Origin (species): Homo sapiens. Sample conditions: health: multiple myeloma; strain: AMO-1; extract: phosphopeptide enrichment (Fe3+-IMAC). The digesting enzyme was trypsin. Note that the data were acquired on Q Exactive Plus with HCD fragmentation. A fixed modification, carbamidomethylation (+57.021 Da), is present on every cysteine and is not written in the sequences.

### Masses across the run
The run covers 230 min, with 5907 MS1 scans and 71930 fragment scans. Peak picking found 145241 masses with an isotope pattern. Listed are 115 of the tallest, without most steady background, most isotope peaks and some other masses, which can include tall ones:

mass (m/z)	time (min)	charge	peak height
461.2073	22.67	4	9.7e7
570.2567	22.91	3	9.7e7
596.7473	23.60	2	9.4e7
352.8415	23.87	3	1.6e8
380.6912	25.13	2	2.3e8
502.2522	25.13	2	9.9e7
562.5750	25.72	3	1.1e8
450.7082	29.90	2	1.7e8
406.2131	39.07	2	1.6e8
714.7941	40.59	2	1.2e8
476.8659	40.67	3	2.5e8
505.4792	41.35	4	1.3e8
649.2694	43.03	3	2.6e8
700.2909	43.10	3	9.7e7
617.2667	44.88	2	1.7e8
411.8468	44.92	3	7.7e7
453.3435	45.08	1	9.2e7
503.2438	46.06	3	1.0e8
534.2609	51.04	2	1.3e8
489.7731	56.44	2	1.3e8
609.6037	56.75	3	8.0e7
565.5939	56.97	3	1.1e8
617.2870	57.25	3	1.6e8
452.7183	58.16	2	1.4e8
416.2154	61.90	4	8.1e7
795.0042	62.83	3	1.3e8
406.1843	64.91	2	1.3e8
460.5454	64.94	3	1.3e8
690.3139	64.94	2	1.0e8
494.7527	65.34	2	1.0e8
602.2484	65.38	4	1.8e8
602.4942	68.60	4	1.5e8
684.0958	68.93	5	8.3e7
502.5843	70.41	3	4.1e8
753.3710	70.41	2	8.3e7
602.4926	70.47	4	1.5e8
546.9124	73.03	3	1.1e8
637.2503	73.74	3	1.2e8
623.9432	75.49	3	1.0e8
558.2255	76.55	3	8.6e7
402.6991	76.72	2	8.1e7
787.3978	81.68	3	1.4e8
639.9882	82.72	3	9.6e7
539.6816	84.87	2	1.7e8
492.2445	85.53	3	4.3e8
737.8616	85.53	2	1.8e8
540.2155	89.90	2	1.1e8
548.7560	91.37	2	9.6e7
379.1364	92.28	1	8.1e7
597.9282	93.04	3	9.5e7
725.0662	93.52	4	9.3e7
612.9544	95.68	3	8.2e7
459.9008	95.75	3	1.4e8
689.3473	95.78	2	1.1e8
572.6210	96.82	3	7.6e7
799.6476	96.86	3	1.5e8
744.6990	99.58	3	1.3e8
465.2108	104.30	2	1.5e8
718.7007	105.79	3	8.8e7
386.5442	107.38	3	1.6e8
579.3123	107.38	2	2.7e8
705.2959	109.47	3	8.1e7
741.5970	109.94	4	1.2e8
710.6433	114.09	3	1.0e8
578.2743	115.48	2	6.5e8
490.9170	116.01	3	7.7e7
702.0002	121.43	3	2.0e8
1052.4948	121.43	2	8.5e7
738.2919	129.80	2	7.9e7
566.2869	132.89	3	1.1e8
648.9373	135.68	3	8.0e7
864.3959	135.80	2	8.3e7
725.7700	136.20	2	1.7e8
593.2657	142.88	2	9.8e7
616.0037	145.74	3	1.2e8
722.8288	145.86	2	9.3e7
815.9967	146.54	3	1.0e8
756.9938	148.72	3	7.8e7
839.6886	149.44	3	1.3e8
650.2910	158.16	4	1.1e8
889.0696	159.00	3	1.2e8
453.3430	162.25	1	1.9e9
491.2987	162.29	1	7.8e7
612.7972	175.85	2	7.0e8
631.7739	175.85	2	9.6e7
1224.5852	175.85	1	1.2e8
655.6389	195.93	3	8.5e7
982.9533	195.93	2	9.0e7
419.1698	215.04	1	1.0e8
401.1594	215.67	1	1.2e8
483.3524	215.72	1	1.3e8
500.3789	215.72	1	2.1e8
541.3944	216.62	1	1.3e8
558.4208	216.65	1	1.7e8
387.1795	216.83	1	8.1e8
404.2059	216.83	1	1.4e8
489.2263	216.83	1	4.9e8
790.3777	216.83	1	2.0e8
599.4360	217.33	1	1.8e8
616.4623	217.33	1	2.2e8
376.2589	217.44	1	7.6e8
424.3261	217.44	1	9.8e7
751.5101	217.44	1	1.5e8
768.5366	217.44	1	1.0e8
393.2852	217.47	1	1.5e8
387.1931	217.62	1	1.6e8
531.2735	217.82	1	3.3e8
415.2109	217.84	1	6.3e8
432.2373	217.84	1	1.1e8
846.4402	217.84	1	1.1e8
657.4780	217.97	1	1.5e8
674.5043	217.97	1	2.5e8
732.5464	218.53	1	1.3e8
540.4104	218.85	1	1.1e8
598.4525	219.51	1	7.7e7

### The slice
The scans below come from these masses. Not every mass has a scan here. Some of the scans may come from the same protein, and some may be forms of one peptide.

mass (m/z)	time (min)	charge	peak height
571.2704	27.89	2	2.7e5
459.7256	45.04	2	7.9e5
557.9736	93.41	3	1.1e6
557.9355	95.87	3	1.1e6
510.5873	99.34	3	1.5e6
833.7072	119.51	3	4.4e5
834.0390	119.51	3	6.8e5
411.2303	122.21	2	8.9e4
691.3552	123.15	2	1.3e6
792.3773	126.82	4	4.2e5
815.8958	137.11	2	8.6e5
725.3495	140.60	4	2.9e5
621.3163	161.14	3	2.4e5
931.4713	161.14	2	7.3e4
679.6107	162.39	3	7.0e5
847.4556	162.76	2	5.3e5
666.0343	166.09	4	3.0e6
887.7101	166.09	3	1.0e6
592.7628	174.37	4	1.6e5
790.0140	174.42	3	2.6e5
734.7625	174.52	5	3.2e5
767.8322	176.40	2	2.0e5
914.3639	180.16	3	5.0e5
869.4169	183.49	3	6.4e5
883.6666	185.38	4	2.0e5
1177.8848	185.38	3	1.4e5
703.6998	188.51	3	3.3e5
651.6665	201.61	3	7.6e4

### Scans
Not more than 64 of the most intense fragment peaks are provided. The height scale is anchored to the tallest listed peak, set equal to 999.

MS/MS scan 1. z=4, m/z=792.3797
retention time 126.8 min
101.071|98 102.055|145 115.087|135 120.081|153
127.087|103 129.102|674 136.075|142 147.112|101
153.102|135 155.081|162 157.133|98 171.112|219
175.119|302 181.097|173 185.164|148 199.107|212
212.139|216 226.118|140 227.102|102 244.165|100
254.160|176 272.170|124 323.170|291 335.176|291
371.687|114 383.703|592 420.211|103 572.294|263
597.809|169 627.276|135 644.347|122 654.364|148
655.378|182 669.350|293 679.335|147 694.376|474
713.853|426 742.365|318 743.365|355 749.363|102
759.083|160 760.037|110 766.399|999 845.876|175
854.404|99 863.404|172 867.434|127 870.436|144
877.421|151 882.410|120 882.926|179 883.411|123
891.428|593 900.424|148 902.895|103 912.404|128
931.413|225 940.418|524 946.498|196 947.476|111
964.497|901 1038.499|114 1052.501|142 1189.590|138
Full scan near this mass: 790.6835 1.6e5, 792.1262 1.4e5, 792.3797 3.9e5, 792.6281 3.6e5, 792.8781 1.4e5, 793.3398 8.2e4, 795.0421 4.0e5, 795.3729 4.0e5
Interpreted peaks: 175.12 is y1 +R; 572.29 is y4 +PHY; 669.35 is y5 +P; 335.18 is y5(2+); 766.40 is y6 +P; 383.70 is y6(2+); 867.43 is y7 +T; 964.50 is y8 +P; 1189.59 is y10 +PQ; 254.16 is b2 +RP; 742.37 is b6; 371.69 is b6(2+); 420.21 is b7(2+) +P; 1038.50 is b9 +AQ; 597.81 is b10(2+) +R; 679.34 is b11(2+) +Y; 940.42 is b16(2+); 627.28 is b16(3+); 749.36 is y6-NH3; 946.50 is y8-H2O; 947.48 is y8-NH3; 713.85 is b12-H3PO4(2+); 845.88 is b14-H2O(2+); 902.90 is b15-H2O(2+); 891.43 is b16-H3PO4(2+); 931.41 is b16-H2O(2+); 1052.50 is b19-H3PO4(2+); 127.09 is internal GP-CO; 155.08 is internal GP; 171.11 is internal PT-CO; 181.10 is internal PT-H2O; 199.11 is internal PT; 226.12 is internal PQ; 323.17 is internal PPQ; 101.07 is immonium Q; 136.08 is immonium Y; 743.37 is b6 iso1
ID: RPCTLNPAQRYS[Phospho]PSNGPPQPTPPPHYR isolated at M+1 (prob. 95%)

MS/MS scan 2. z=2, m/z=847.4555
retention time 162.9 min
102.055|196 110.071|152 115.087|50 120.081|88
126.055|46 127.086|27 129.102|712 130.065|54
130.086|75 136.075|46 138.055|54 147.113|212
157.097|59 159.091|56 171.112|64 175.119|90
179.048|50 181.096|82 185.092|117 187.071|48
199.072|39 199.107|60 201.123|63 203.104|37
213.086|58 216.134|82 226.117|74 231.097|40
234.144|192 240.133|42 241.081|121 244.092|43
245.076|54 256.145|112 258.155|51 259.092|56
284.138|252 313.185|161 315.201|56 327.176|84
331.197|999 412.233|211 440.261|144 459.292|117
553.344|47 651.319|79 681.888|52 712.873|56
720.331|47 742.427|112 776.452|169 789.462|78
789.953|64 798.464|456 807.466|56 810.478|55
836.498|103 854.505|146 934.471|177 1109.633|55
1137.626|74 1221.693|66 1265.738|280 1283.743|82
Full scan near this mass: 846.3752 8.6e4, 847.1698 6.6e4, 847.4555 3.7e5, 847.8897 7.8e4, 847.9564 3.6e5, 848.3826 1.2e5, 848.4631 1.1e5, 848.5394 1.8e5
Interpreted peaks: 147.11 is y1 +K; 234.14 is y2 +S; 331.20 is y3 +P; 459.29 is y4 +K; 742.43 is y6 +PW; 258.16 is b2 +RT; 651.32 is b5 +S[Phospho]II; 129.10 is y1-H2O; 130.09 is y1-NH3; 216.13 is y2-H2O; 313.19 is y3-H2O; 327.18 is b3-H3PO4; 440.26 is b4-H3PO4; 553.34 is b5-H3PO4; 854.51 is b8-H3PO4; 934.47 is b8-H2O; 1265.74 is b11-H3PO4; 798.46 is prec-H3PO4(2+); 157.10 is internal PS-CO; 171.11 is internal TP-CO; 181.10 is internal TP-H2O; 185.09 is internal PS; 199.11 is internal TP; 201.12 is internal IS; 256.15 is internal PW-CO; 284.14 is internal PW; 412.23 is internal PWK; 159.09 is immonium W
ID: RTS[Phospho]IISLTPWKPSK (prob. 95%)

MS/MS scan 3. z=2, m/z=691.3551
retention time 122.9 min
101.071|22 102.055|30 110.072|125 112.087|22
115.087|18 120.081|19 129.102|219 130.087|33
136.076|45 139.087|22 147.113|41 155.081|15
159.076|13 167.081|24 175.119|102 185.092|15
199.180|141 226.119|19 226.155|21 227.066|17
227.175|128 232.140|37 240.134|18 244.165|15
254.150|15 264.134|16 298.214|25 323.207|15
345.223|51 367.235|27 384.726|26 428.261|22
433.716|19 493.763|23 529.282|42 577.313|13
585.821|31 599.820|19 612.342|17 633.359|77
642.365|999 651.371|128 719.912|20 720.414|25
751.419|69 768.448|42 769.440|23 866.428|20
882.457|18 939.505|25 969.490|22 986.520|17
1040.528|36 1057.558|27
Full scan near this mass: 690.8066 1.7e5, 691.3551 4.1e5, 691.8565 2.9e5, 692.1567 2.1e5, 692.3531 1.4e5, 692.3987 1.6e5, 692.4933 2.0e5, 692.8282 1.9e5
Interpreted peaks: 175.12 is y1 +R; 232.14 is y2 +G; 345.22 is y3 +I; 866.43 is y7; 433.72 is y7(2+); 227.18 is b2 +IL; 298.21 is b3 +A; 428.26 is y4-H3PO4; 768.45 is y7-H3PO4; 384.73 is y7-H3PO4(2+); 986.52 is y9-H3PO4; 493.76 is y9-H3PO4(2+); 1057.56 is y10-H3PO4; 529.28 is y10-H3PO4(2+); 585.82 is y11-H3PO4(2+); 367.24 is b4-H2O; 939.51 is b9-H3PO4; 199.18 is a2; 642.37 is prec-H3PO4(2+); 159.08 is internal AS; 167.08 is internal PS-H2O; 185.09 is internal PS; 112.09 is immonium R-NH3
ID: ILASMPSRT[Phospho]IGR (prob. 75%) or ILASMPS[Phospho]RTIGR (prob. 25%)
Same sequence; the site is what is uncertain.

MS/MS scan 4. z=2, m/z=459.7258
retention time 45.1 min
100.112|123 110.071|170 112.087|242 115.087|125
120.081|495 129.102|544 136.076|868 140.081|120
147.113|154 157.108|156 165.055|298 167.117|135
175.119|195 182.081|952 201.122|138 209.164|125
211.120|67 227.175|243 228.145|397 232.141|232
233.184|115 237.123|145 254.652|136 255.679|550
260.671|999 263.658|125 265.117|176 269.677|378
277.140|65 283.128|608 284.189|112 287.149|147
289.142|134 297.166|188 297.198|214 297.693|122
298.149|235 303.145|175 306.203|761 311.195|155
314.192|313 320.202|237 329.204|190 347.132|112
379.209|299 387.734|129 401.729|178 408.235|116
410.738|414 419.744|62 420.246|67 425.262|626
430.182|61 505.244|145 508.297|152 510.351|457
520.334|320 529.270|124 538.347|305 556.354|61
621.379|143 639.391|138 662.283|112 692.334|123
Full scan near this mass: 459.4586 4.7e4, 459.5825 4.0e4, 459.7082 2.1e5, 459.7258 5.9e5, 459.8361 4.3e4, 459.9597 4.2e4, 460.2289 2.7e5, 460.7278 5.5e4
Interpreted peaks: 182.08 is y1 +Y; 283.13 is y2 +T; 228.15 is b2 +RA; 265.12 is y2-H2O; 211.12 is b2-NH3; 297.17 is b3-H3PO4; 425.26 is b4-H3PO4; 538.35 is b5-H3PO4; 269.68 is b5-H3PO4(2+); 639.39 is b6-H3PO4; 320.20 is b6-H3PO4(2+); 410.74 is prec-H3PO4(2+); 112.09 is immonium R-NH3; 136.08 is immonium Y
ID: RAS[Phospho]KLTY (prob. 95%)

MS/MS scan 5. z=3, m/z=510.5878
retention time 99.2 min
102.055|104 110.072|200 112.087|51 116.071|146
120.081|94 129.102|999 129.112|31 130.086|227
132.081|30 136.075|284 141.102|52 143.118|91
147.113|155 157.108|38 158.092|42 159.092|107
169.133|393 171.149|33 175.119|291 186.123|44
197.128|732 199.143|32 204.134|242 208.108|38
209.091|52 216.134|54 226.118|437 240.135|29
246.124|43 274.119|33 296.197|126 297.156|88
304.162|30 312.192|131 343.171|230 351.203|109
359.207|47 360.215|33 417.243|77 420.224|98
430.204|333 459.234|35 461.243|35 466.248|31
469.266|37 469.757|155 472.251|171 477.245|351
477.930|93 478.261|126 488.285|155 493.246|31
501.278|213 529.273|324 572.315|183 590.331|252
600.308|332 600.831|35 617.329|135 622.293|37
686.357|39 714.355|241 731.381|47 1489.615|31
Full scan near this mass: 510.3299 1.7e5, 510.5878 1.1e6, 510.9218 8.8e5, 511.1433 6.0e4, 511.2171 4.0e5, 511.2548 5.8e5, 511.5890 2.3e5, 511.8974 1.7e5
Interpreted peaks: 147.11 is y1 +K; 204.13 is y2 +G; 351.20 is y3 +F; 343.17 is b3 +RAD; 430.20 is b4 +S; 529.27 is b5 +V; 600.31 is b6 +A; 714.36 is b7 +N; 478.26 is b9(2+) +KL; 129.10 is y1-H2O; 130.09 is y1-NH3; 186.12 is y2-H2O; 420.22 is y4-H3PO4; 477.25 is y5-H3PO4; 590.33 is y6-H3PO4; 469.27 is b9-H2O(2+); 469.76 is b9-NH3(2+); 129.11 is a1; 501.28 is a5; 572.32 is a6; 686.36 is a7; 477.93 is prec-H3PO4(3+); 112.09 is immonium R-NH3; 120.08 is immonium F
ID: RADSVANKLGS[Phospho]FGK (prob. 99%)

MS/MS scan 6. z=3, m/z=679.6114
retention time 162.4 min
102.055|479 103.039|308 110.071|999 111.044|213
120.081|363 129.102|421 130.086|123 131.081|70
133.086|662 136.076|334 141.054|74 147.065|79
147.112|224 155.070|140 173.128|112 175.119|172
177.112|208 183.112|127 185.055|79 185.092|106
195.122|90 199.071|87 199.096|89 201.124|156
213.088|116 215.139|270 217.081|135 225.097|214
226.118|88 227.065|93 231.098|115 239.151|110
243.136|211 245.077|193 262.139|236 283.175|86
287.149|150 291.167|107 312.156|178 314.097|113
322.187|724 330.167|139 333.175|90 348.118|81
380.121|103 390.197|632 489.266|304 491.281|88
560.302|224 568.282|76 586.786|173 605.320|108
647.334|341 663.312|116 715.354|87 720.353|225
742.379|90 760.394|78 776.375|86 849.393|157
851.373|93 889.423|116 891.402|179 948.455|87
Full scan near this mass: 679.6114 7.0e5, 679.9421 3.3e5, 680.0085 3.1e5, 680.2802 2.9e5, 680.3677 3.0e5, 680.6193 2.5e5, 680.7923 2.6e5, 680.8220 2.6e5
Interpreted peaks: 147.11 is y1 +K; 262.14 is y2 +D; 333.18 is y3 +A; 390.20 is y4 +G; 489.27 is y5 +V; 560.30 is y6 +A; 647.33 is y7 +S; 776.38 is y8 +E; 891.40 is y9 +D; 243.14 is b2 +LE; 330.17 is b3 +S; 129.10 is y1-H2O; 130.09 is y1-NH3; 312.16 is b3-H2O; 215.14 is a2; 102.06 is immonium E; 136.08 is immonium Y
ID: LESLYS[Phospho]DEEDESAVGADK (prob. 65%) or LESLY[Phospho]SDEEDESAVGADK (prob. 25%) or LES[Phospho]LYSDEEDESAVGADK (prob. 5%)
Same sequence; the site is what is uncertain.

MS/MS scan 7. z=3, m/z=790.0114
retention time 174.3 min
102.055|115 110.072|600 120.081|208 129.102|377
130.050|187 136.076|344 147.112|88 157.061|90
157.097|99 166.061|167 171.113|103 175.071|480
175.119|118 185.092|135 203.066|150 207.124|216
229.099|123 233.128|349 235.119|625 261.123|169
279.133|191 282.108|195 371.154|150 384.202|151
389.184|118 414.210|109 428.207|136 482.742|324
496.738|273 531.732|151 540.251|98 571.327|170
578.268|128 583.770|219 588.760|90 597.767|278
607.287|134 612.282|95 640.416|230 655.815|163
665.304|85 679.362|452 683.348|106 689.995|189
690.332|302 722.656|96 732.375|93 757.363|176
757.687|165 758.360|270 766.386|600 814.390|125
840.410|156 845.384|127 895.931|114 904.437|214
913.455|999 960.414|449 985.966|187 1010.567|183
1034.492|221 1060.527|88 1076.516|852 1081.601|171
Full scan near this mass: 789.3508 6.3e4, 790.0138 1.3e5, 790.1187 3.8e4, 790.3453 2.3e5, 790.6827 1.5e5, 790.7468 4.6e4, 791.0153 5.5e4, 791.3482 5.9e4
Interpreted peaks: 279.13 is y2 +PY; 766.39 is y6; 913.46 is y7 +F; 1076.52 is y8 +Y; 607.29 is y9(2+) +H; 655.82 is y10(2+) +P; 722.66 is y17(3+); 203.07 is b2 +DS; 261.12 is y2-H2O; 690.33 is y11-H3PO4(2+); 840.41 is y14-H3PO4(2+); 904.44 is y15-H3PO4(2+); 985.97 is y16-H3PO4(2+); 1034.49 is y17-H3PO4(2+); 282.11 is b3-H2O; 960.41 is b9-H3PO4; 597.77 is b11-H3PO4(2+); 175.07 is a2; 157.10 is internal SP-CO; 185.09 is internal SP; 207.12 is internal PH-CO; 235.12 is internal PH; 389.18 is internal PYQ; 110.07 is immonium H; 120.08 is immonium F; 136.08 is immonium Y
ID: DSPYQSRGS[Phospho]PHYFSPFRPY (prob. 85%) or DSPYQS[Phospho]RGSPHYFSPFRPY (prob. 15%)
Same sequence; the site is what is uncertain.

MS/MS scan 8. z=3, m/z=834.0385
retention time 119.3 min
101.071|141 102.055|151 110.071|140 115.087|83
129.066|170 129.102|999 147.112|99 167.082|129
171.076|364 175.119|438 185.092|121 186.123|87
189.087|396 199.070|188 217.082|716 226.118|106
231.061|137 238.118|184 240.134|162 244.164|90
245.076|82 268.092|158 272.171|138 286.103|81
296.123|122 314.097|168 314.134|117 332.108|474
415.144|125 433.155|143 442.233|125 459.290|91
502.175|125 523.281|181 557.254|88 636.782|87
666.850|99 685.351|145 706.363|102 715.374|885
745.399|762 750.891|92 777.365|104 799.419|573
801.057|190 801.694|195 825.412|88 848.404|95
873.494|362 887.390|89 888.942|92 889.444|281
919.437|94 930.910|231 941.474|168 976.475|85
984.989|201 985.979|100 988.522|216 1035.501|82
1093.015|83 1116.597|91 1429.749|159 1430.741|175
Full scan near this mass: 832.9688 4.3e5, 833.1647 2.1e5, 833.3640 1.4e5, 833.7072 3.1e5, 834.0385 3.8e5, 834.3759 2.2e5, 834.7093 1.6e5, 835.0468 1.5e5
Interpreted peaks: 175.12 is y1 +R; 745.40 is y6; 873.49 is y7 +K; 988.52 is y8 +D; 666.85 is y11(2+) +SEK; 1429.75 is y12 +P; 715.37 is y12(2+); 750.89 is y13(2+) +A; 799.42 is y14(2+) +P; 217.08 is b2 +TD; 332.11 is b3 +D; 433.16 is b4 +T; 706.36 is y12-H2O(2+); 941.47 is y17-H3PO4(2+); 984.99 is y18-H3PO4(2+); 199.07 is b2-H2O; 314.10 is b3-H2O; 415.14 is b4-H2O; 502.18 is b5-H2O; 189.09 is a2; 167.08 is internal PS-H2O; 185.09 is internal PS; 231.06 is internal DD; 296.12 is internal PSE-H2O; 314.13 is internal PSE; 557.25 is internal PSEKD; 685.35 is internal PSEKDK; 101.07 is immonium Q; 102.06 is immonium E; 1430.74 is y12 iso1
ID: TDDTSSQS[Phospho]PAPSEKDKPSSWLR isolated at M+1 (prob. 90%) or TDDTSS[Phospho]QSPAPSEKDKPSSWLR isolated at M+1 (prob. 10%)
Same sequence; the site is what is uncertain.

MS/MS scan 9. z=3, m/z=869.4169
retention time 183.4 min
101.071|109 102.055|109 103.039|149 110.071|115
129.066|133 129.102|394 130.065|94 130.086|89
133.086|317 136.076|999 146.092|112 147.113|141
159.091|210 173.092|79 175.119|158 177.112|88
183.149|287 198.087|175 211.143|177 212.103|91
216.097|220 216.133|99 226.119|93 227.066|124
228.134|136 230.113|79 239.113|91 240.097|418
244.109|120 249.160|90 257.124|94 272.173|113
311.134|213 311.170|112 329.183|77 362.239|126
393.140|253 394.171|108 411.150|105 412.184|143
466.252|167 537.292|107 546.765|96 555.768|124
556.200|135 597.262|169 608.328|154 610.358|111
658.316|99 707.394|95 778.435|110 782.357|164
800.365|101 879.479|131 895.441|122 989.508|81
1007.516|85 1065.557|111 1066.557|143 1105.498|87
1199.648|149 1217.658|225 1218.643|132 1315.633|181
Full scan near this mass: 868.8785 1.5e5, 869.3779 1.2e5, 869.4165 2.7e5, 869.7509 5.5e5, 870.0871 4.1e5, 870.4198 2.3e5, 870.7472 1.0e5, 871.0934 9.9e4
Interpreted peaks: 147.11 is y1 +K; 362.24 is y3 +SK; 1105.50 is y10; 1315.63 is y12 +PL; 658.32 is y12(2+); 257.12 is b2 +QQ; 800.37 is b7; 129.10 is y1-H2O; 130.09 is y1-NH3; 1007.52 is y10-H3PO4; 1217.66 is y12-H3PO4; 239.11 is b2-H2O; 240.10 is b2-NH3; 311.13 is b3-NH3; 412.18 is b4-NH3; 597.26 is b6-NH3; 782.36 is b7-H2O; 895.44 is b8-H2O; 101.07 is a1; 311.17 is internal INT-H2O; 329.18 is internal INT; 136.08 is immonium Y; 159.09 is immonium W
ID: QQATQGWINTYPLSSGMS[Phospho]TISKK (prob. 30%) or QQATQGWINTYPLS[Phospho]SGMSTISKK (prob. 20%) or QQATQGWINTYPLSS[Phospho]GMSTISKK (prob. 20%) or QQATQGWINTYPLSSGMST[Phospho]ISKK (prob. 15%)
Same sequence; the site is what is uncertain.

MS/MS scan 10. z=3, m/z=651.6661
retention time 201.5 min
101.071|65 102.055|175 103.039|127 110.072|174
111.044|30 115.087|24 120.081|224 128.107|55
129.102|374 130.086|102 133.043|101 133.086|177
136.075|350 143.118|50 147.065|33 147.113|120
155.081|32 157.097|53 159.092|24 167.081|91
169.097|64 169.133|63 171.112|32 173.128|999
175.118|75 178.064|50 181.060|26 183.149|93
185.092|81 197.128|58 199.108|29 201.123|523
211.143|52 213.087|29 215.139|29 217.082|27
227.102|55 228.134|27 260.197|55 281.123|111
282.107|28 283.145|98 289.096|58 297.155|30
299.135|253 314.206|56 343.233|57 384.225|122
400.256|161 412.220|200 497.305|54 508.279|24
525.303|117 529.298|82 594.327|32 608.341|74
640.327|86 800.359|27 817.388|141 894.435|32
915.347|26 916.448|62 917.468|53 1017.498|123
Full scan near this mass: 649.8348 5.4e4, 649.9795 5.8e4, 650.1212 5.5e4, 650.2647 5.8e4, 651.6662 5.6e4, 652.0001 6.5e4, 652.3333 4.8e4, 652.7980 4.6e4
Interpreted peaks: 147.11 is y1 +K; 260.20 is y2 +L; 915.35 is y7; 201.12 is b2 +SI; 314.21 is b3 +L; 129.10 is y1-H2O; 130.09 is y1-NH3; 343.23 is y3-H3PO4; 400.26 is y4-H3PO4; 529.30 is y5-H3PO4; 817.39 is y7-H3PO4; 916.45 is y8-H3PO4; 1017.50 is y9-H3PO4; 594.33 is b6-H2O; 173.13 is a2; 281.12 is internal PSN-H2O; 299.14 is internal PSN; 412.22 is internal LPSN; 525.30 is internal PSNLL; 101.07 is immonium Q; 102.06 is immonium E; 133.04 is immonium C(cam)
ID: SILPSNLLTVCQEGT[Phospho]LK (prob. 99%)

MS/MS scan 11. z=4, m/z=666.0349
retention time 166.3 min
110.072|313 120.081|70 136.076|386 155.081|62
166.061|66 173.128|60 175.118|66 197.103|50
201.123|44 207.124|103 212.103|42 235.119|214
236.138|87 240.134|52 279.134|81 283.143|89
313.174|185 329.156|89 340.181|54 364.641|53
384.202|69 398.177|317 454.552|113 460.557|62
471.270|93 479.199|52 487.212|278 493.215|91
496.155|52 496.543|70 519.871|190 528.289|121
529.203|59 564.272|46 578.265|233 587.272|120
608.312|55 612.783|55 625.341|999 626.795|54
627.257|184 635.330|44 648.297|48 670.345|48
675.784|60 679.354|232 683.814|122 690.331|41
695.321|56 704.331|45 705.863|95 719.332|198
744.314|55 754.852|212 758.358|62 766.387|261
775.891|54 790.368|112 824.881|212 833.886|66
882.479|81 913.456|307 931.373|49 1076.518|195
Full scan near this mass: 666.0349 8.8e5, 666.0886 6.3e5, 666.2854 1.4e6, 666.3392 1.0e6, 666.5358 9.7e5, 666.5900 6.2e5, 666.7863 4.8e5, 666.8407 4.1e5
Compared with scan 7, the neutral mass is about 293.10 Da heavier. Recurring here: that scan's y2, y6, y7 and y8. Moved by the same mass: that scan's b2 to 496.16 (b4 here).
Interpreted peaks: 279.13 is y2 +PY; 679.35 is y5 +PFR; 340.18 is y5(2+); 766.39 is y6 +S; 913.46 is y7 +F; 1076.52 is y8 +Y; 493.22 is y11(3+) +S[Phospho]PH; 329.16 is b3 +GRD; 496.16 is b4 +S[Phospho]; 529.20 is b13(3+); 283.14 is y4-NH3(2+); 690.33 is y11-H3PO4(2+); 197.10 is b2-NH3; 398.18 is b4-H3PO4; 627.26 is b11-H3PO4(2+); 675.78 is b12-H3PO4(2+); 744.31 is b13-H3PO4(2+); 110.07 is immonium H; 120.08 is immonium F; 136.08 is immonium Y
ID: GRDS[Phospho]PYQSRGS[Phospho]PHYFSPFRPY (prob. 75%) or GRDS[Phospho]PYQS[Phospho]RGSPHYFSPFRPY (prob. 15%) or GRDS[Phospho]PY[Phospho]QSRGSPHYFSPFRPY (prob. 5%)
Same sequence; the site is what is uncertain.

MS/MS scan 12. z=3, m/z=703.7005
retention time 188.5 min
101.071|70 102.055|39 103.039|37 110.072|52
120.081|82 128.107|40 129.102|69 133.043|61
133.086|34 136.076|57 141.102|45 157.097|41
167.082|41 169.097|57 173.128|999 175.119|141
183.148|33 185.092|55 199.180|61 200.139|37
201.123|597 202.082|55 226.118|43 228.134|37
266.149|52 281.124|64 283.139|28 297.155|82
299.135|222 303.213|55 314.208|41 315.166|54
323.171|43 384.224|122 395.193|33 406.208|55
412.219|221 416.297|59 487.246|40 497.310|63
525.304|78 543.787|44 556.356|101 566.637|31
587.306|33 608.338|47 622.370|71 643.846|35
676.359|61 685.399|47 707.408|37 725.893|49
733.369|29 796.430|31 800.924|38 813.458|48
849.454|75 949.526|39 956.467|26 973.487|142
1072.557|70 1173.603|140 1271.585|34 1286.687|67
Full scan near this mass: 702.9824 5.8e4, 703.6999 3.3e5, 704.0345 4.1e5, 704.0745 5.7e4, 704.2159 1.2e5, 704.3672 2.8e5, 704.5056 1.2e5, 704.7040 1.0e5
Against scan 10, this peptide measures about 156.10 Da heavier. The peaks in common include that scan's b2 and b3. Moved by the same mass: scan 10's y1 to 303.21 (y2 here), y2 to 416.30 (y3 here).
Interpreted peaks: 175.12 is y1 +R; 303.21 is y2 +K; 416.30 is y3 +L; 1271.59 is y10; 201.12 is b2 +SI; 314.21 is b3 +L; 200.14 is y3-NH3(2+); 556.36 is y5-H3PO4; 685.40 is y6-H3PO4; 813.46 is y7-H3PO4; 973.49 is y8-H3PO4; 487.25 is y8-H3PO4(2+); 1072.56 is y9-H3PO4; 1173.60 is y10-H3PO4; 587.31 is y10-H3PO4(2+); 1286.69 is y11-H3PO4; 643.85 is y11-H3PO4(2+); 800.92 is y14-H3PO4(2+); 849.45 is y15-H3PO4(2+); 707.41 is b7-H2O; 173.13 is a2; 157.10 is internal PS-CO; 167.08 is internal PS-H2O; 185.09 is internal PS; 202.08 is internal SN; 228.13 is internal NL; 281.12 is internal PSN-H2O; 297.16 is internal SNL-H2O; 299.14 is internal PSN; 315.17 is internal SNL; 412.22 is internal LPSN; 525.30 is internal PSNLL; 101.07 is immonium Q; 102.06 is immonium E; 133.04 is immonium C(cam)
ID: SILPSNLLTVCQEGT[Phospho]LKR (prob. 99%)

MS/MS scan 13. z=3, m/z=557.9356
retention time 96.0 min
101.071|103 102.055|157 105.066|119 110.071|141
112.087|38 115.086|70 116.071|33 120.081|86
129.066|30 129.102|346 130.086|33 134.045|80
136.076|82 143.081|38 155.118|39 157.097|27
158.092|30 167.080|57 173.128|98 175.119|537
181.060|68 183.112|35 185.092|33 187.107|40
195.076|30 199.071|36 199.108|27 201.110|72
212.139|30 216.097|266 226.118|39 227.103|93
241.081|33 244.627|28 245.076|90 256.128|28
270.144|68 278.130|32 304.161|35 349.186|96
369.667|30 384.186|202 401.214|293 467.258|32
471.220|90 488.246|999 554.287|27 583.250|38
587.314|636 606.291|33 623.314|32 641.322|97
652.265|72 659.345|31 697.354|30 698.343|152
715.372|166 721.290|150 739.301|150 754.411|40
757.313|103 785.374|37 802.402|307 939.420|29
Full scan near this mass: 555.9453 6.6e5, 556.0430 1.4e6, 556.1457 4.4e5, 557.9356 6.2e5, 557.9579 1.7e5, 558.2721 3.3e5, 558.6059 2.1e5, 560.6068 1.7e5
Interpreted peaks: 175.12 is y1 +R; 304.16 is y2 +E; 401.21 is y3 +P; 201.11 is y3(2+); 488.25 is y4 +S; 244.63 is y4(2+); 587.31 is y5 +V; 715.37 is y6 +Q; 802.40 is y7 +S; 583.25 is b5; 757.31 is b7 +SS; 158.09 is y1-NH3; 384.19 is y3-NH3; 471.22 is y4-NH3; 698.34 is y6-NH3; 349.19 is y6-H2O(2+); 785.37 is y7-NH3; 212.14 is b2-H2O; 652.27 is b6-H2O; 739.30 is b7-H2O; 939.42 is b9-H2O; 157.10 is internal SP-CO; 167.08 is internal SP-H2O; 185.09 is internal SP; 187.11 is internal VS; 199.11 is internal PE-CO; 216.10 is internal SQ; 227.10 is internal PE; 101.07 is immonium Q; 102.06 is immonium E; 112.09 is immonium R-NH3
ID: KTSS[Phospho]VSSISQVSPER (prob. 45%) or KTS[Phospho]SVSSISQVSPER (prob. 30%) or KT[Phospho]SSVSSISQVSPER (prob. 25%)
Same sequence; the site is what is uncertain.

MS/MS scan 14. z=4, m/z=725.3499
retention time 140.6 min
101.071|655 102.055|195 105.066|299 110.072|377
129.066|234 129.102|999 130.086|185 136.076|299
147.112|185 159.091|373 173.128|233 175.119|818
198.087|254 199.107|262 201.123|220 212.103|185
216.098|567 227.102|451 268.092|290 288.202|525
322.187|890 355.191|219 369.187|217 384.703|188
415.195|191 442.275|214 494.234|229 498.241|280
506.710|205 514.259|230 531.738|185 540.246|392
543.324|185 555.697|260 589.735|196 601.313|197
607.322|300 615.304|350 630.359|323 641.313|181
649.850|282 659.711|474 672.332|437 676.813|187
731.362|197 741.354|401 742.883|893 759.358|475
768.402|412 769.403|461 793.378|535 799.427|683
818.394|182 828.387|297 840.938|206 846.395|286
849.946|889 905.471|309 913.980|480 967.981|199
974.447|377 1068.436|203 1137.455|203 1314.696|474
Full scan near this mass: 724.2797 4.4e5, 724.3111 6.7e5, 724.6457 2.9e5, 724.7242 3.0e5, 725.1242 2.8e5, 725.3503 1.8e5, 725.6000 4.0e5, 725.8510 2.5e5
Interpreted peaks: 175.12 is y1 +R; 288.20 is y2 +L; 540.25 is y4 +AT[Phospho]; 641.31 is y5 +T; 415.20 is b3 +ERE; 514.26 is b4 +V; 615.30 is b5 +T; 672.33 is b6 +G; 759.36 is b7 +S; 846.40 is b8 +S; 974.45 is b9 +Q; 442.28 is y4-H3PO4; 543.32 is y5-H3PO4; 630.36 is y6-H3PO4; 649.85 is y12-H3PO4(2+); 742.88 is y13-H3PO4(2+); 799.43 is y14-H3PO4(2+); 849.95 is y15-H3PO4(2+); 913.98 is y16-H3PO4(2+); 741.35 is b7-H2O; 828.39 is b8-H2O; 102.06 is a1; 731.36 is a7; 818.39 is a8; 173.13 is internal VT-CO; 198.09 is internal SQ-H2O; 199.11 is internal PE-CO; 201.12 is internal VT; 216.10 is internal SQ; 227.10 is internal PE; 101.07 is immonium Q; 159.09 is immonium W
ID: EREVTGSSQQTLWRPEGTQSTAT[Phospho]LR (prob. 95%)

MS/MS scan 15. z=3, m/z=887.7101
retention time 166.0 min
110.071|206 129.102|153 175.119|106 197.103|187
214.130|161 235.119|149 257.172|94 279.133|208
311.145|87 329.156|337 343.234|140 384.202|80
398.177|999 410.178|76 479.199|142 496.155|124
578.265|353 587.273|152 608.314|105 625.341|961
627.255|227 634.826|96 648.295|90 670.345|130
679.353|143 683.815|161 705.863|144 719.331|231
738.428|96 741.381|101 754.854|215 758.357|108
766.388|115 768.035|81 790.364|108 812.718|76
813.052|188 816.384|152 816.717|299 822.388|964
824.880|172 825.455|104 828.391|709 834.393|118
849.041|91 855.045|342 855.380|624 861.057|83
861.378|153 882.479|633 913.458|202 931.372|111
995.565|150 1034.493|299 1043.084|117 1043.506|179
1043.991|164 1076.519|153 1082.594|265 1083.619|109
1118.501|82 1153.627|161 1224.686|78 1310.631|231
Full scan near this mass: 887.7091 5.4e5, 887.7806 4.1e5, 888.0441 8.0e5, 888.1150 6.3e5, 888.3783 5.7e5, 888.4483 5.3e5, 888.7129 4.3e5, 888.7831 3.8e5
Against scan 7, the neutral mass is about 293.10 Da heavier. Recurring here: scan 7's y2, y6, y7 and y8. Shifted by that mass: scan 7's b2 to 496.16 (b4 here).
Interpreted peaks: 279.13 is y2 +PY; 679.35 is y5 +PFR; 766.39 is y6 +S; 913.46 is y7 +F; 1076.52 is y8 +Y; 1310.63 is y10 +PH; 214.13 is b2 +GR; 329.16 is b3 +D; 496.16 is b4 +S[Phospho]; 1034.49 is y17-H3PO4(2+); 197.10 is b2-NH3; 311.15 is b3-H2O; 398.18 is b4-H3PO4; 627.26 is b11-H3PO4(2+); 855.05 is prec-H3PO4(3+); 110.07 is immonium H; 855.38 is prec-H3PO4(3+) iso1
ID: GRDS[Phospho]PYQSRGS[Phospho]PHYFSPFRPY (prob. 80%) or GRDS[Phospho]PYQS[Phospho]RGSPHYFSPFRPY (prob. 10%)
Same sequence; the site is what is uncertain.

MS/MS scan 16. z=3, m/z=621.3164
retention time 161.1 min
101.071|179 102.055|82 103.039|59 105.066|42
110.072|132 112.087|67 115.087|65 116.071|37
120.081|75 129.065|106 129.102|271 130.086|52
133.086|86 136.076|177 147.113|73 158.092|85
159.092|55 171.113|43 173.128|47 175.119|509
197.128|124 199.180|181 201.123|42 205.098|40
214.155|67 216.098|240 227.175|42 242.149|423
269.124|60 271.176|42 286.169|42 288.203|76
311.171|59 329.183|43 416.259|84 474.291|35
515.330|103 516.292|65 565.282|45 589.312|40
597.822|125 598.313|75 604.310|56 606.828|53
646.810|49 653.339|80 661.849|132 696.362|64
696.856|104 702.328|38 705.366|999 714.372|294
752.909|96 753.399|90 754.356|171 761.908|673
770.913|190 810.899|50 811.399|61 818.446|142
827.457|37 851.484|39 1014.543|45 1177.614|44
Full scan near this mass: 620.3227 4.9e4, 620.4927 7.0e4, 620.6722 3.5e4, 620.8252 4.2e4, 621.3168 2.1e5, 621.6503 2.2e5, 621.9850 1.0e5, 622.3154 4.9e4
Interpreted peaks: 175.12 is y1 +R; 288.20 is y2 +L; 416.26 is y3 +Q; 515.33 is y4 +V; 565.28 is y8(2+); 646.81 is y9(2+) +Y; 754.36 is y11(2+) +SQ; 810.90 is y12(2+) +I; 129.07 is b2 +GA; 242.15 is b3 +I; 158.09 is y1-NH3; 271.18 is y2-NH3; 516.29 is y8-H3PO4(2+); 597.82 is y9-H3PO4(2+); 661.85 is y10-H3PO4(2+); 702.33 is y10-NH3(2+); 705.37 is y11-H3PO4(2+); 761.91 is y12-H3PO4(2+); 818.45 is y13-H3PO4(2+); 101.07 is a2; 214.16 is a3; 173.13 is internal IS-CO; 199.18 is internal II-CO; 201.12 is internal IS; 216.10 is internal SQ; 227.18 is internal II; 311.17 is internal ISQ-H2O; 329.18 is internal ISQ; 112.09 is immonium R-NH3; 136.08 is immonium Y; 811.40 is y12(2+) iso1
ID: GAIISQYYNRT[Phospho]VQLR (prob. 99%)

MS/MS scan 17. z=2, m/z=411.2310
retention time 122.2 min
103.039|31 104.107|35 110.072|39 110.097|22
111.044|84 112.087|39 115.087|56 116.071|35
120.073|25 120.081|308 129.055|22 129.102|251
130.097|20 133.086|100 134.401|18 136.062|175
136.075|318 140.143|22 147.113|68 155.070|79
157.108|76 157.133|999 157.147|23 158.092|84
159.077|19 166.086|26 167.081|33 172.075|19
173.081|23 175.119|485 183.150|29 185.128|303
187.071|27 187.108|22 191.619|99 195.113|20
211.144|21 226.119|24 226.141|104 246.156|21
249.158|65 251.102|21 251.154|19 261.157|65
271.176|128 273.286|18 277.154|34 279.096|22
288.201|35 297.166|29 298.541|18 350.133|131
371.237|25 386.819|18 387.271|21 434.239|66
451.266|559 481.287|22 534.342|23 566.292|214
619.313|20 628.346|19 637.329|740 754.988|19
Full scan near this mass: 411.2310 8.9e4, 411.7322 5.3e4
Interpreted peaks: 175.12 is y1 +R; 288.20 is y2 +I; 451.27 is y3 +Y; 566.29 is y4 +D; 637.33 is y5 +A; 185.13 is b2 +AL; 157.11 is y1-H2O; 158.09 is y1-NH3; 271.18 is y2-NH3; 434.24 is y3-NH3; 619.31 is y5-H2O; 157.13 is a2; 159.08 is internal AD-CO; 187.07 is internal AD; 249.16 is internal YI-CO; 251.10 is internal DY-CO; 277.15 is internal YI; 279.10 is internal DY; 350.13 is internal ADY; 112.09 is immonium R-NH3; 136.08 is immonium Y
ID: ALADYIR (prob. 45%) or AIADYLR (prob. 45%)
Mass alone cannot separate the I and L versions.

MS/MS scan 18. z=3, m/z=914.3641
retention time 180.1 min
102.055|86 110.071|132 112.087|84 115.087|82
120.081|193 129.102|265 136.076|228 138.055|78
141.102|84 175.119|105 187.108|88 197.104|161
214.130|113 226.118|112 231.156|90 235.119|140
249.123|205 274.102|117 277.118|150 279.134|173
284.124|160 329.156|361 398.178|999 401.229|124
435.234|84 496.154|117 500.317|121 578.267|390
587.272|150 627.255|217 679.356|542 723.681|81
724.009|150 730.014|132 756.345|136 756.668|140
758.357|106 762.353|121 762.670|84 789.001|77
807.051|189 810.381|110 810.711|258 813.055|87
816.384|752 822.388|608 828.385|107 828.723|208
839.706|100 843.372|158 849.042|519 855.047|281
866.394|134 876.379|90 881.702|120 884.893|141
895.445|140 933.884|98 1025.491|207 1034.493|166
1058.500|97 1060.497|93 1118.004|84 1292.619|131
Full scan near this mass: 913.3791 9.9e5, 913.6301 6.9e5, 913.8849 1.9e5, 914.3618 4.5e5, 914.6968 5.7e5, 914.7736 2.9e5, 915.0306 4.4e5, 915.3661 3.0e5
Interpreted peaks: 279.13 is y2 +PY; 435.23 is y3 +R; 679.36 is y5 +PF; 214.13 is b2 +GR; 329.16 is b3 +D; 496.15 is b4 +S[Phospho]; 895.45 is y7-H3PO4; 1058.50 is y8-H3PO4; 1292.62 is y10-H3PO4; 197.10 is b2-NH3; 398.18 is b4-H3PO4; 627.26 is b11-H3PO4(2+); 881.70 is prec-H3PO4(3+); 401.23 is internal PFR; 110.07 is immonium H; 112.09 is immonium R-NH3; 120.08 is immonium F; 136.08 is immonium Y
ID: GRDS[Phospho]PYQSRGS[Phospho]PHYFS[Phospho]PFRPY (prob. 70%) or GRDS[Phospho]PYQS[Phospho]RGSPHYFS[Phospho]PFRPY (prob. 10%) or GRDS[Phospho]PY[Phospho]QSRGSPHYFS[Phospho]PFRPY (prob. 5%)
Same sequence; the site is what is uncertain.

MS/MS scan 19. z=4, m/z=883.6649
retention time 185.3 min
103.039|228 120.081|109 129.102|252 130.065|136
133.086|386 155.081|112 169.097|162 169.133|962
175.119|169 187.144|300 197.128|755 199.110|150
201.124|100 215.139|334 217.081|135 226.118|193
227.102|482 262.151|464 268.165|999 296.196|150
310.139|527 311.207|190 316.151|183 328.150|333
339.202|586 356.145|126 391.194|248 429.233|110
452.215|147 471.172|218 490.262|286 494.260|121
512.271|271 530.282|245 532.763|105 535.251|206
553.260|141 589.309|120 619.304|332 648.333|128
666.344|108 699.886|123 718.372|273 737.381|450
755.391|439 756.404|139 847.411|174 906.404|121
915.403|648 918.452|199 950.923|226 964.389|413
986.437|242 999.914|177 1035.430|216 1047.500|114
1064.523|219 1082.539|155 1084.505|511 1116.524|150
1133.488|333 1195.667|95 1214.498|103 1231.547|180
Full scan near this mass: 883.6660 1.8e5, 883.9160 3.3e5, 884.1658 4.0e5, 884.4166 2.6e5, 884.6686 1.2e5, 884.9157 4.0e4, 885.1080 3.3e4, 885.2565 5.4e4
Interpreted peaks: 175.12 is y1 +R; 262.15 is y2 +S; 391.19 is y3 +E; 490.26 is y4 +V; 619.30 is y5 +E; 718.37 is y6 +V; 847.41 is y7 +E; 918.45 is y8 +A; 1047.50 is y9 +E; 1214.50 is y10 +S[Phospho]; 964.39 is y16(2+); 999.91 is y17(2+) +A; 1035.43 is y18(2+) +A; 1133.49 is y20(2+) +PV; 215.14 is b2 +LT; 429.23 is b4 +VD; 530.28 is b5 +T; 755.39 is b8 +PGA; 1082.54 is b11 +PET; 1116.52 is y10-H3PO4; 1231.55 is y11-H3PO4; 915.40 is y16-H3PO4(2+); 950.92 is y17-H3PO4(2+); 986.44 is y18-H3PO4(2+); 1084.51 is y20-H3PO4(2+); 197.13 is b2-H2O; 296.20 is b3-H2O; 512.27 is b5-H2O; 666.34 is b7-H2O; 737.38 is b8-H2O; 1064.52 is b11-H2O; 187.14 is a2; 155.08 is internal PG; 169.10 is internal AP; 199.11 is internal TP; 201.12 is internal TV; 217.08 is internal DT; 226.12 is internal PGA; 227.10 is internal PE; 268.17 is internal APV; 310.14 is internal PET-H2O; 316.15 is internal TVD; 328.15 is internal PET; 339.20 is internal APVA; 356.15 is internal PEE; 452.22 is internal PGAPE; 471.17 is internal PEED; 553.26 is internal PGAPET
ID: LTVDTPGAPETLAPVAAPEEDKDS[Phospho]EAEVEVESR (prob. 99%)

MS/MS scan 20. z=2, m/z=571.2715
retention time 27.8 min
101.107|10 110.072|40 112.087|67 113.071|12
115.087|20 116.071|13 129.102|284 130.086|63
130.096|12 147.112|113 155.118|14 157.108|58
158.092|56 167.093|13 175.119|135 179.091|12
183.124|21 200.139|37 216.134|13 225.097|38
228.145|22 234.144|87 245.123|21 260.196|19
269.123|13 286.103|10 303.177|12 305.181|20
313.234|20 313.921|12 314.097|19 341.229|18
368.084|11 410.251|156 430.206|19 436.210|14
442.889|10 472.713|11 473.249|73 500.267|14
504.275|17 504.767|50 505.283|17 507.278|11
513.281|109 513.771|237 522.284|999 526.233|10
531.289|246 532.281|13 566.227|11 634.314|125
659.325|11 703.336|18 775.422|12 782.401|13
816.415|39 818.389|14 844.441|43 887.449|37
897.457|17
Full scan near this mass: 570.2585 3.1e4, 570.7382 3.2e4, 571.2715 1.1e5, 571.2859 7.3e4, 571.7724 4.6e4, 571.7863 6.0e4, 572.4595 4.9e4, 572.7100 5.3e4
Interpreted peaks: 175.12 is y1 +R; 436.21 is y4 +SSS; 634.31 is y6 +PT; 228.15 is b2 +RA; 341.23 is b3 +I; 157.11 is y1-H2O; 158.09 is y1-NH3; 245.12 is y2-NH3; 703.34 is y7-H3PO4; 816.42 is y8-H3PO4; 887.45 is y9-H3PO4; 410.25 is b4-H3PO4; 313.23 is a3; 522.28 is prec-H3PO4(2+); 112.09 is immonium R-NH3
ID: RAIS[Phospho]PTSSSR (prob. 99%)

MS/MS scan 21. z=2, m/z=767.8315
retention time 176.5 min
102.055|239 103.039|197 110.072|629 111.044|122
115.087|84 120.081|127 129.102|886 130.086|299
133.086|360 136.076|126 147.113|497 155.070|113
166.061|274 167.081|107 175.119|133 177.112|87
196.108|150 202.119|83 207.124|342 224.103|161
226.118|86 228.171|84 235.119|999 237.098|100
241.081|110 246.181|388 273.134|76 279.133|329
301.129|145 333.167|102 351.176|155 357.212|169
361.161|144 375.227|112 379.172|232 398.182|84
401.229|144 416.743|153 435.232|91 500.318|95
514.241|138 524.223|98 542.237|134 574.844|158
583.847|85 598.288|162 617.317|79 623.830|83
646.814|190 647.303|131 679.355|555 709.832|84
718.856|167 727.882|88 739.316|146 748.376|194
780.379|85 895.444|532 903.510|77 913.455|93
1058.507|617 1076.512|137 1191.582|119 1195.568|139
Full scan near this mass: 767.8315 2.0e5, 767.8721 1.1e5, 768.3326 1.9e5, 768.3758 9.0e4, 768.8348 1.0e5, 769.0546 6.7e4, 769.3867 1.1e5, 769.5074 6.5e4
Interpreted peaks: 279.13 is y2 +PY; 435.23 is y3 +R; 679.36 is y5 +PF; 739.32 is y11(2+); 379.17 is b4; 542.24 is b5 +Y; 748.38 is y6-H3PO4; 895.44 is y7-H3PO4; 1058.51 is y8-H3PO4; 1195.57 is y9-H3PO4; 598.29 is y9-H3PO4(2+); 646.81 is y10-H3PO4(2+); 224.10 is b3-H2O; 361.16 is b4-H2O; 524.22 is b5-H2O; 351.18 is a4; 514.24 is a5; 398.18 is internal PHY; 401.23 is internal PFR; 110.07 is immonium H; 120.08 is immonium F; 136.08 is immonium Y
ID: GSPHYFS[Phospho]PFRPY (prob. 99%)

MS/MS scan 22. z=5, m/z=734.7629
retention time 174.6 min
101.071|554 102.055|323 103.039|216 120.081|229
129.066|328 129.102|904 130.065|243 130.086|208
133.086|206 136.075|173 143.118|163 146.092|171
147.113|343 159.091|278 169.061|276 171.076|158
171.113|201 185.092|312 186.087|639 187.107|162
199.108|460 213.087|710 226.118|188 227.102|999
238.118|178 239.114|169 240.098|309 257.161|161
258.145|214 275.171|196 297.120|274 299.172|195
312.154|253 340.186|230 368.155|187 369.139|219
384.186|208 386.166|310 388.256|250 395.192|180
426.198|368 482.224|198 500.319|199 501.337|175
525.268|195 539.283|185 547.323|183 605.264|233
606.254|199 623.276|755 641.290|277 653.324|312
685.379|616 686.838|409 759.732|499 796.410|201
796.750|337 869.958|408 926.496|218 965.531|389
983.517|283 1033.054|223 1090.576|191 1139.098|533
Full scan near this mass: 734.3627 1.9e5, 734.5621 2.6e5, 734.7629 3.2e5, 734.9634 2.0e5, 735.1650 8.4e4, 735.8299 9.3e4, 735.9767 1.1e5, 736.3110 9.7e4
Interpreted peaks: 147.11 is y1 +K; 275.17 is y2 +Q; 388.26 is y3 +L; 501.34 is y4 +I; 965.53 is y8; 547.32 is y9(2+) +K; 869.96 is y14(2+); 926.50 is y15(2+) +I; 983.52 is y16(2+) +N; 1033.05 is y17(2+) +V; 1090.58 is y18(2+) +D; 1139.10 is y19(2+) +P; 759.73 is y19(3+); 129.10 is y1-H2O; 130.09 is y1-NH3; 257.16 is y2-H2O; 258.15 is y2-NH3; 386.17 is b4-H3PO4; 641.29 is b7-H3PO4; 101.07 is a1; 299.17 is internal LGQ; 312.15 is internal PDV; 340.19 is internal PEL; 368.16 is internal THE; 426.20 is internal PDVN; 482.22 is internal PSAPE; 525.27 is internal PELGQ; 539.28 is internal PDVNI; 653.32 is internal PELGQQ; 102.06 is immonium E; 159.09 is immonium W
ID: QSST[Phospho]PSAPELGQQPDVNISEWKDKPTHEILQK isolated at M+2 (prob. 40%) or QS[Phospho]STPSAPELGQQPDVNISEWKDKPTHEILQK isolated at M+2 (prob. 25%) or QSS[Phospho]TPSAPELGQQPDVNISEWKDKPTHEILQK isolated at M+2 (prob. 20%) or QSSTPS[Phospho]APELGQQPDVNISEWKDKPTHEILQK isolated at M+2 (prob. 5%)
Same sequence; the site is what is uncertain.

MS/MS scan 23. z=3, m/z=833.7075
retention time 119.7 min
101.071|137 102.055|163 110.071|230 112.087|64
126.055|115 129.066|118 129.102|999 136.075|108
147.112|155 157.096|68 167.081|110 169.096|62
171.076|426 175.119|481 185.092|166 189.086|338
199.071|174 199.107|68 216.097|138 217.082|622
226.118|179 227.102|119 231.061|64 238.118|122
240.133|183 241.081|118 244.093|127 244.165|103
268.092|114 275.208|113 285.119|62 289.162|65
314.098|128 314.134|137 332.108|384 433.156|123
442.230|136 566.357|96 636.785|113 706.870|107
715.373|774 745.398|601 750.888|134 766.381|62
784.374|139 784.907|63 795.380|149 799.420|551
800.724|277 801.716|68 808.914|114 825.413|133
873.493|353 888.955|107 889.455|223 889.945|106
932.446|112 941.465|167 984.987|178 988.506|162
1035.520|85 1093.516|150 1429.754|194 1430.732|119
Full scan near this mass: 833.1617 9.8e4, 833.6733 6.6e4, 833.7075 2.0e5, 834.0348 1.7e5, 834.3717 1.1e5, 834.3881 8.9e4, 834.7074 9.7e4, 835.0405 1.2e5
Interpreted peaks: 175.12 is y1 +R; 745.40 is y6; 873.49 is y7 +K; 1429.75 is y12; 715.37 is y12(2+); 750.89 is y13(2+) +A; 799.42 is y14(2+) +P; 217.08 is b2 +TD; 332.11 is b3 +D; 433.16 is b4 +T; 984.99 is y18-H3PO4(2+); 1035.52 is y19-H3PO4(2+); 199.07 is b2-H2O; 314.10 is b3-H2O; 189.09 is a2; 157.10 is internal PS-CO; 167.08 is internal PS-H2O; 169.10 is internal PA; 185.09 is internal PS; 216.10 is internal SQ; 231.06 is internal DD; 314.13 is internal PSE; 442.23 is internal PSEK; 101.07 is immonium Q; 102.06 is immonium E; 112.09 is immonium R-NH3
ID: TDDTSSQS[Phospho]PAPSEKDKPSSWLR (prob. 80%) or TDDTSS[Phospho]QSPAPSEKDKPSSWLR (prob. 15%)
Same sequence; the site is what is uncertain.

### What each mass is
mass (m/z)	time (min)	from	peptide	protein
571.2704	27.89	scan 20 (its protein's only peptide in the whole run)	RAIS[Phospho]PTSSSR	UNC13B (rests on one peptide)
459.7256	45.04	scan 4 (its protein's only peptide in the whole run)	RAS[Phospho]KLTY	ANKRD40 (rests on one peptide)
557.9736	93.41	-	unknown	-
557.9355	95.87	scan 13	KTSS[Phospho]VSSISQVSPER (site uncertain)	PI4KA
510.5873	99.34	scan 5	RADSVANKLGS[Phospho]FGK	OTUD7B
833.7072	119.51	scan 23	TDDTSSQS[Phospho]PAPSEKDKPSSWLR (site uncertain)	SKI
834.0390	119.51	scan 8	TDDTSSQS[Phospho]PAPSEKDKPSSWLR isolated at M+1 (site uncertain)	SKI
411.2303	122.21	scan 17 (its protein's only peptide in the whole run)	ALADYIR (I or L uncertain)	ERP44 (or a close relative) (rests on one peptide)
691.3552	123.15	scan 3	ILASMPSRT[Phospho]IGR (site uncertain)	TMC6
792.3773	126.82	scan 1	RPCTLNPAQRYS[Phospho]PSNGPPQPTPPPHYR isolated at M+1	CBFA2T3
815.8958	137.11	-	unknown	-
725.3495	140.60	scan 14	EREVTGSSQQTLWRPEGTQSTAT[Phospho]LR	TMC6
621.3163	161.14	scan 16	GAIISQYYNRT[Phospho]VQLR	TMC6
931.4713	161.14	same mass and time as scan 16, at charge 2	GAIISQYYNRT[Phospho]VQLR	TMC6
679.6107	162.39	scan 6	LESLYS[Phospho]DEEDESAVGADK (site uncertain)	SLC12A4
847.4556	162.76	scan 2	RTS[Phospho]IISLTPWKPSK	EVI2B
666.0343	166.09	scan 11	GRDS[Phospho]PYQSRGS[Phospho]PHYFSPFRPY (site uncertain)	SRSF9
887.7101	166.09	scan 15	GRDS[Phospho]PYQSRGS[Phospho]PHYFSPFRPY (site uncertain)	SRSF9
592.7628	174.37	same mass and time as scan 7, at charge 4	DSPYQSRGS[Phospho]PHYFSPFRPY (site uncertain)	SRSF9
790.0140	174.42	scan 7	DSPYQSRGS[Phospho]PHYFSPFRPY (site uncertain)	SRSF9
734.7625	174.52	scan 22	QSST[Phospho]PSAPELGQQPDVNISEWKDKPTHEILQK isolated at M+2 (site uncertain)	PHKB
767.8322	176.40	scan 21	GSPHYFS[Phospho]PFRPY	SRSF9
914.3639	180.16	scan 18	GRDS[Phospho]PYQSRGS[Phospho]PHYFS[Phospho]PFRPY (site uncertain)	SRSF9
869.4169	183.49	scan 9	QQATQGWINTYPLSSGMS[Phospho]TISKK (site uncertain)	PI4KA
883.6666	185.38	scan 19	LTVDTPGAPETLAPVAAPEEDKDS[Phospho]EAEVEVESR	SKI
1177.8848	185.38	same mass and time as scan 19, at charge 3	LTVDTPGAPETLAPVAAPEEDKDS[Phospho]EAEVEVESR	SKI
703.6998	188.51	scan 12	SILPSNLLTVCQEGT[Phospho]LKR	PI4KA
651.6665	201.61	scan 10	SILPSNLLTVCQEGT[Phospho]LK	PI4KA

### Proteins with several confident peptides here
- Scans 3, 14 and 16: 3 peptides of Transmembrane channel-like protein 6 (TMC6, Q7Z403). These scans cover residues 56-92 and 95-109 of its 805 residues.
- Scans 7, 11, 15, 18 and 21: 3 peptides of Serine/arginine-rich splicing factor 9 (SRSF9, Q13242). These scans cover residues 201-221 of its 221 residues.
- Scans 8, 19 and 23: 2 peptides of Ski oncogene (SKI, P12755). These scans cover residues 336-357 and 457-489 of its 728 residues.
- Scans 9, 10, 12 and 13: 4 peptides of Phosphatidylinositol 4-kinase alpha (PI4KA, P42356). These scans cover residues 236-268 and 1446-1468 of its 2102 residues.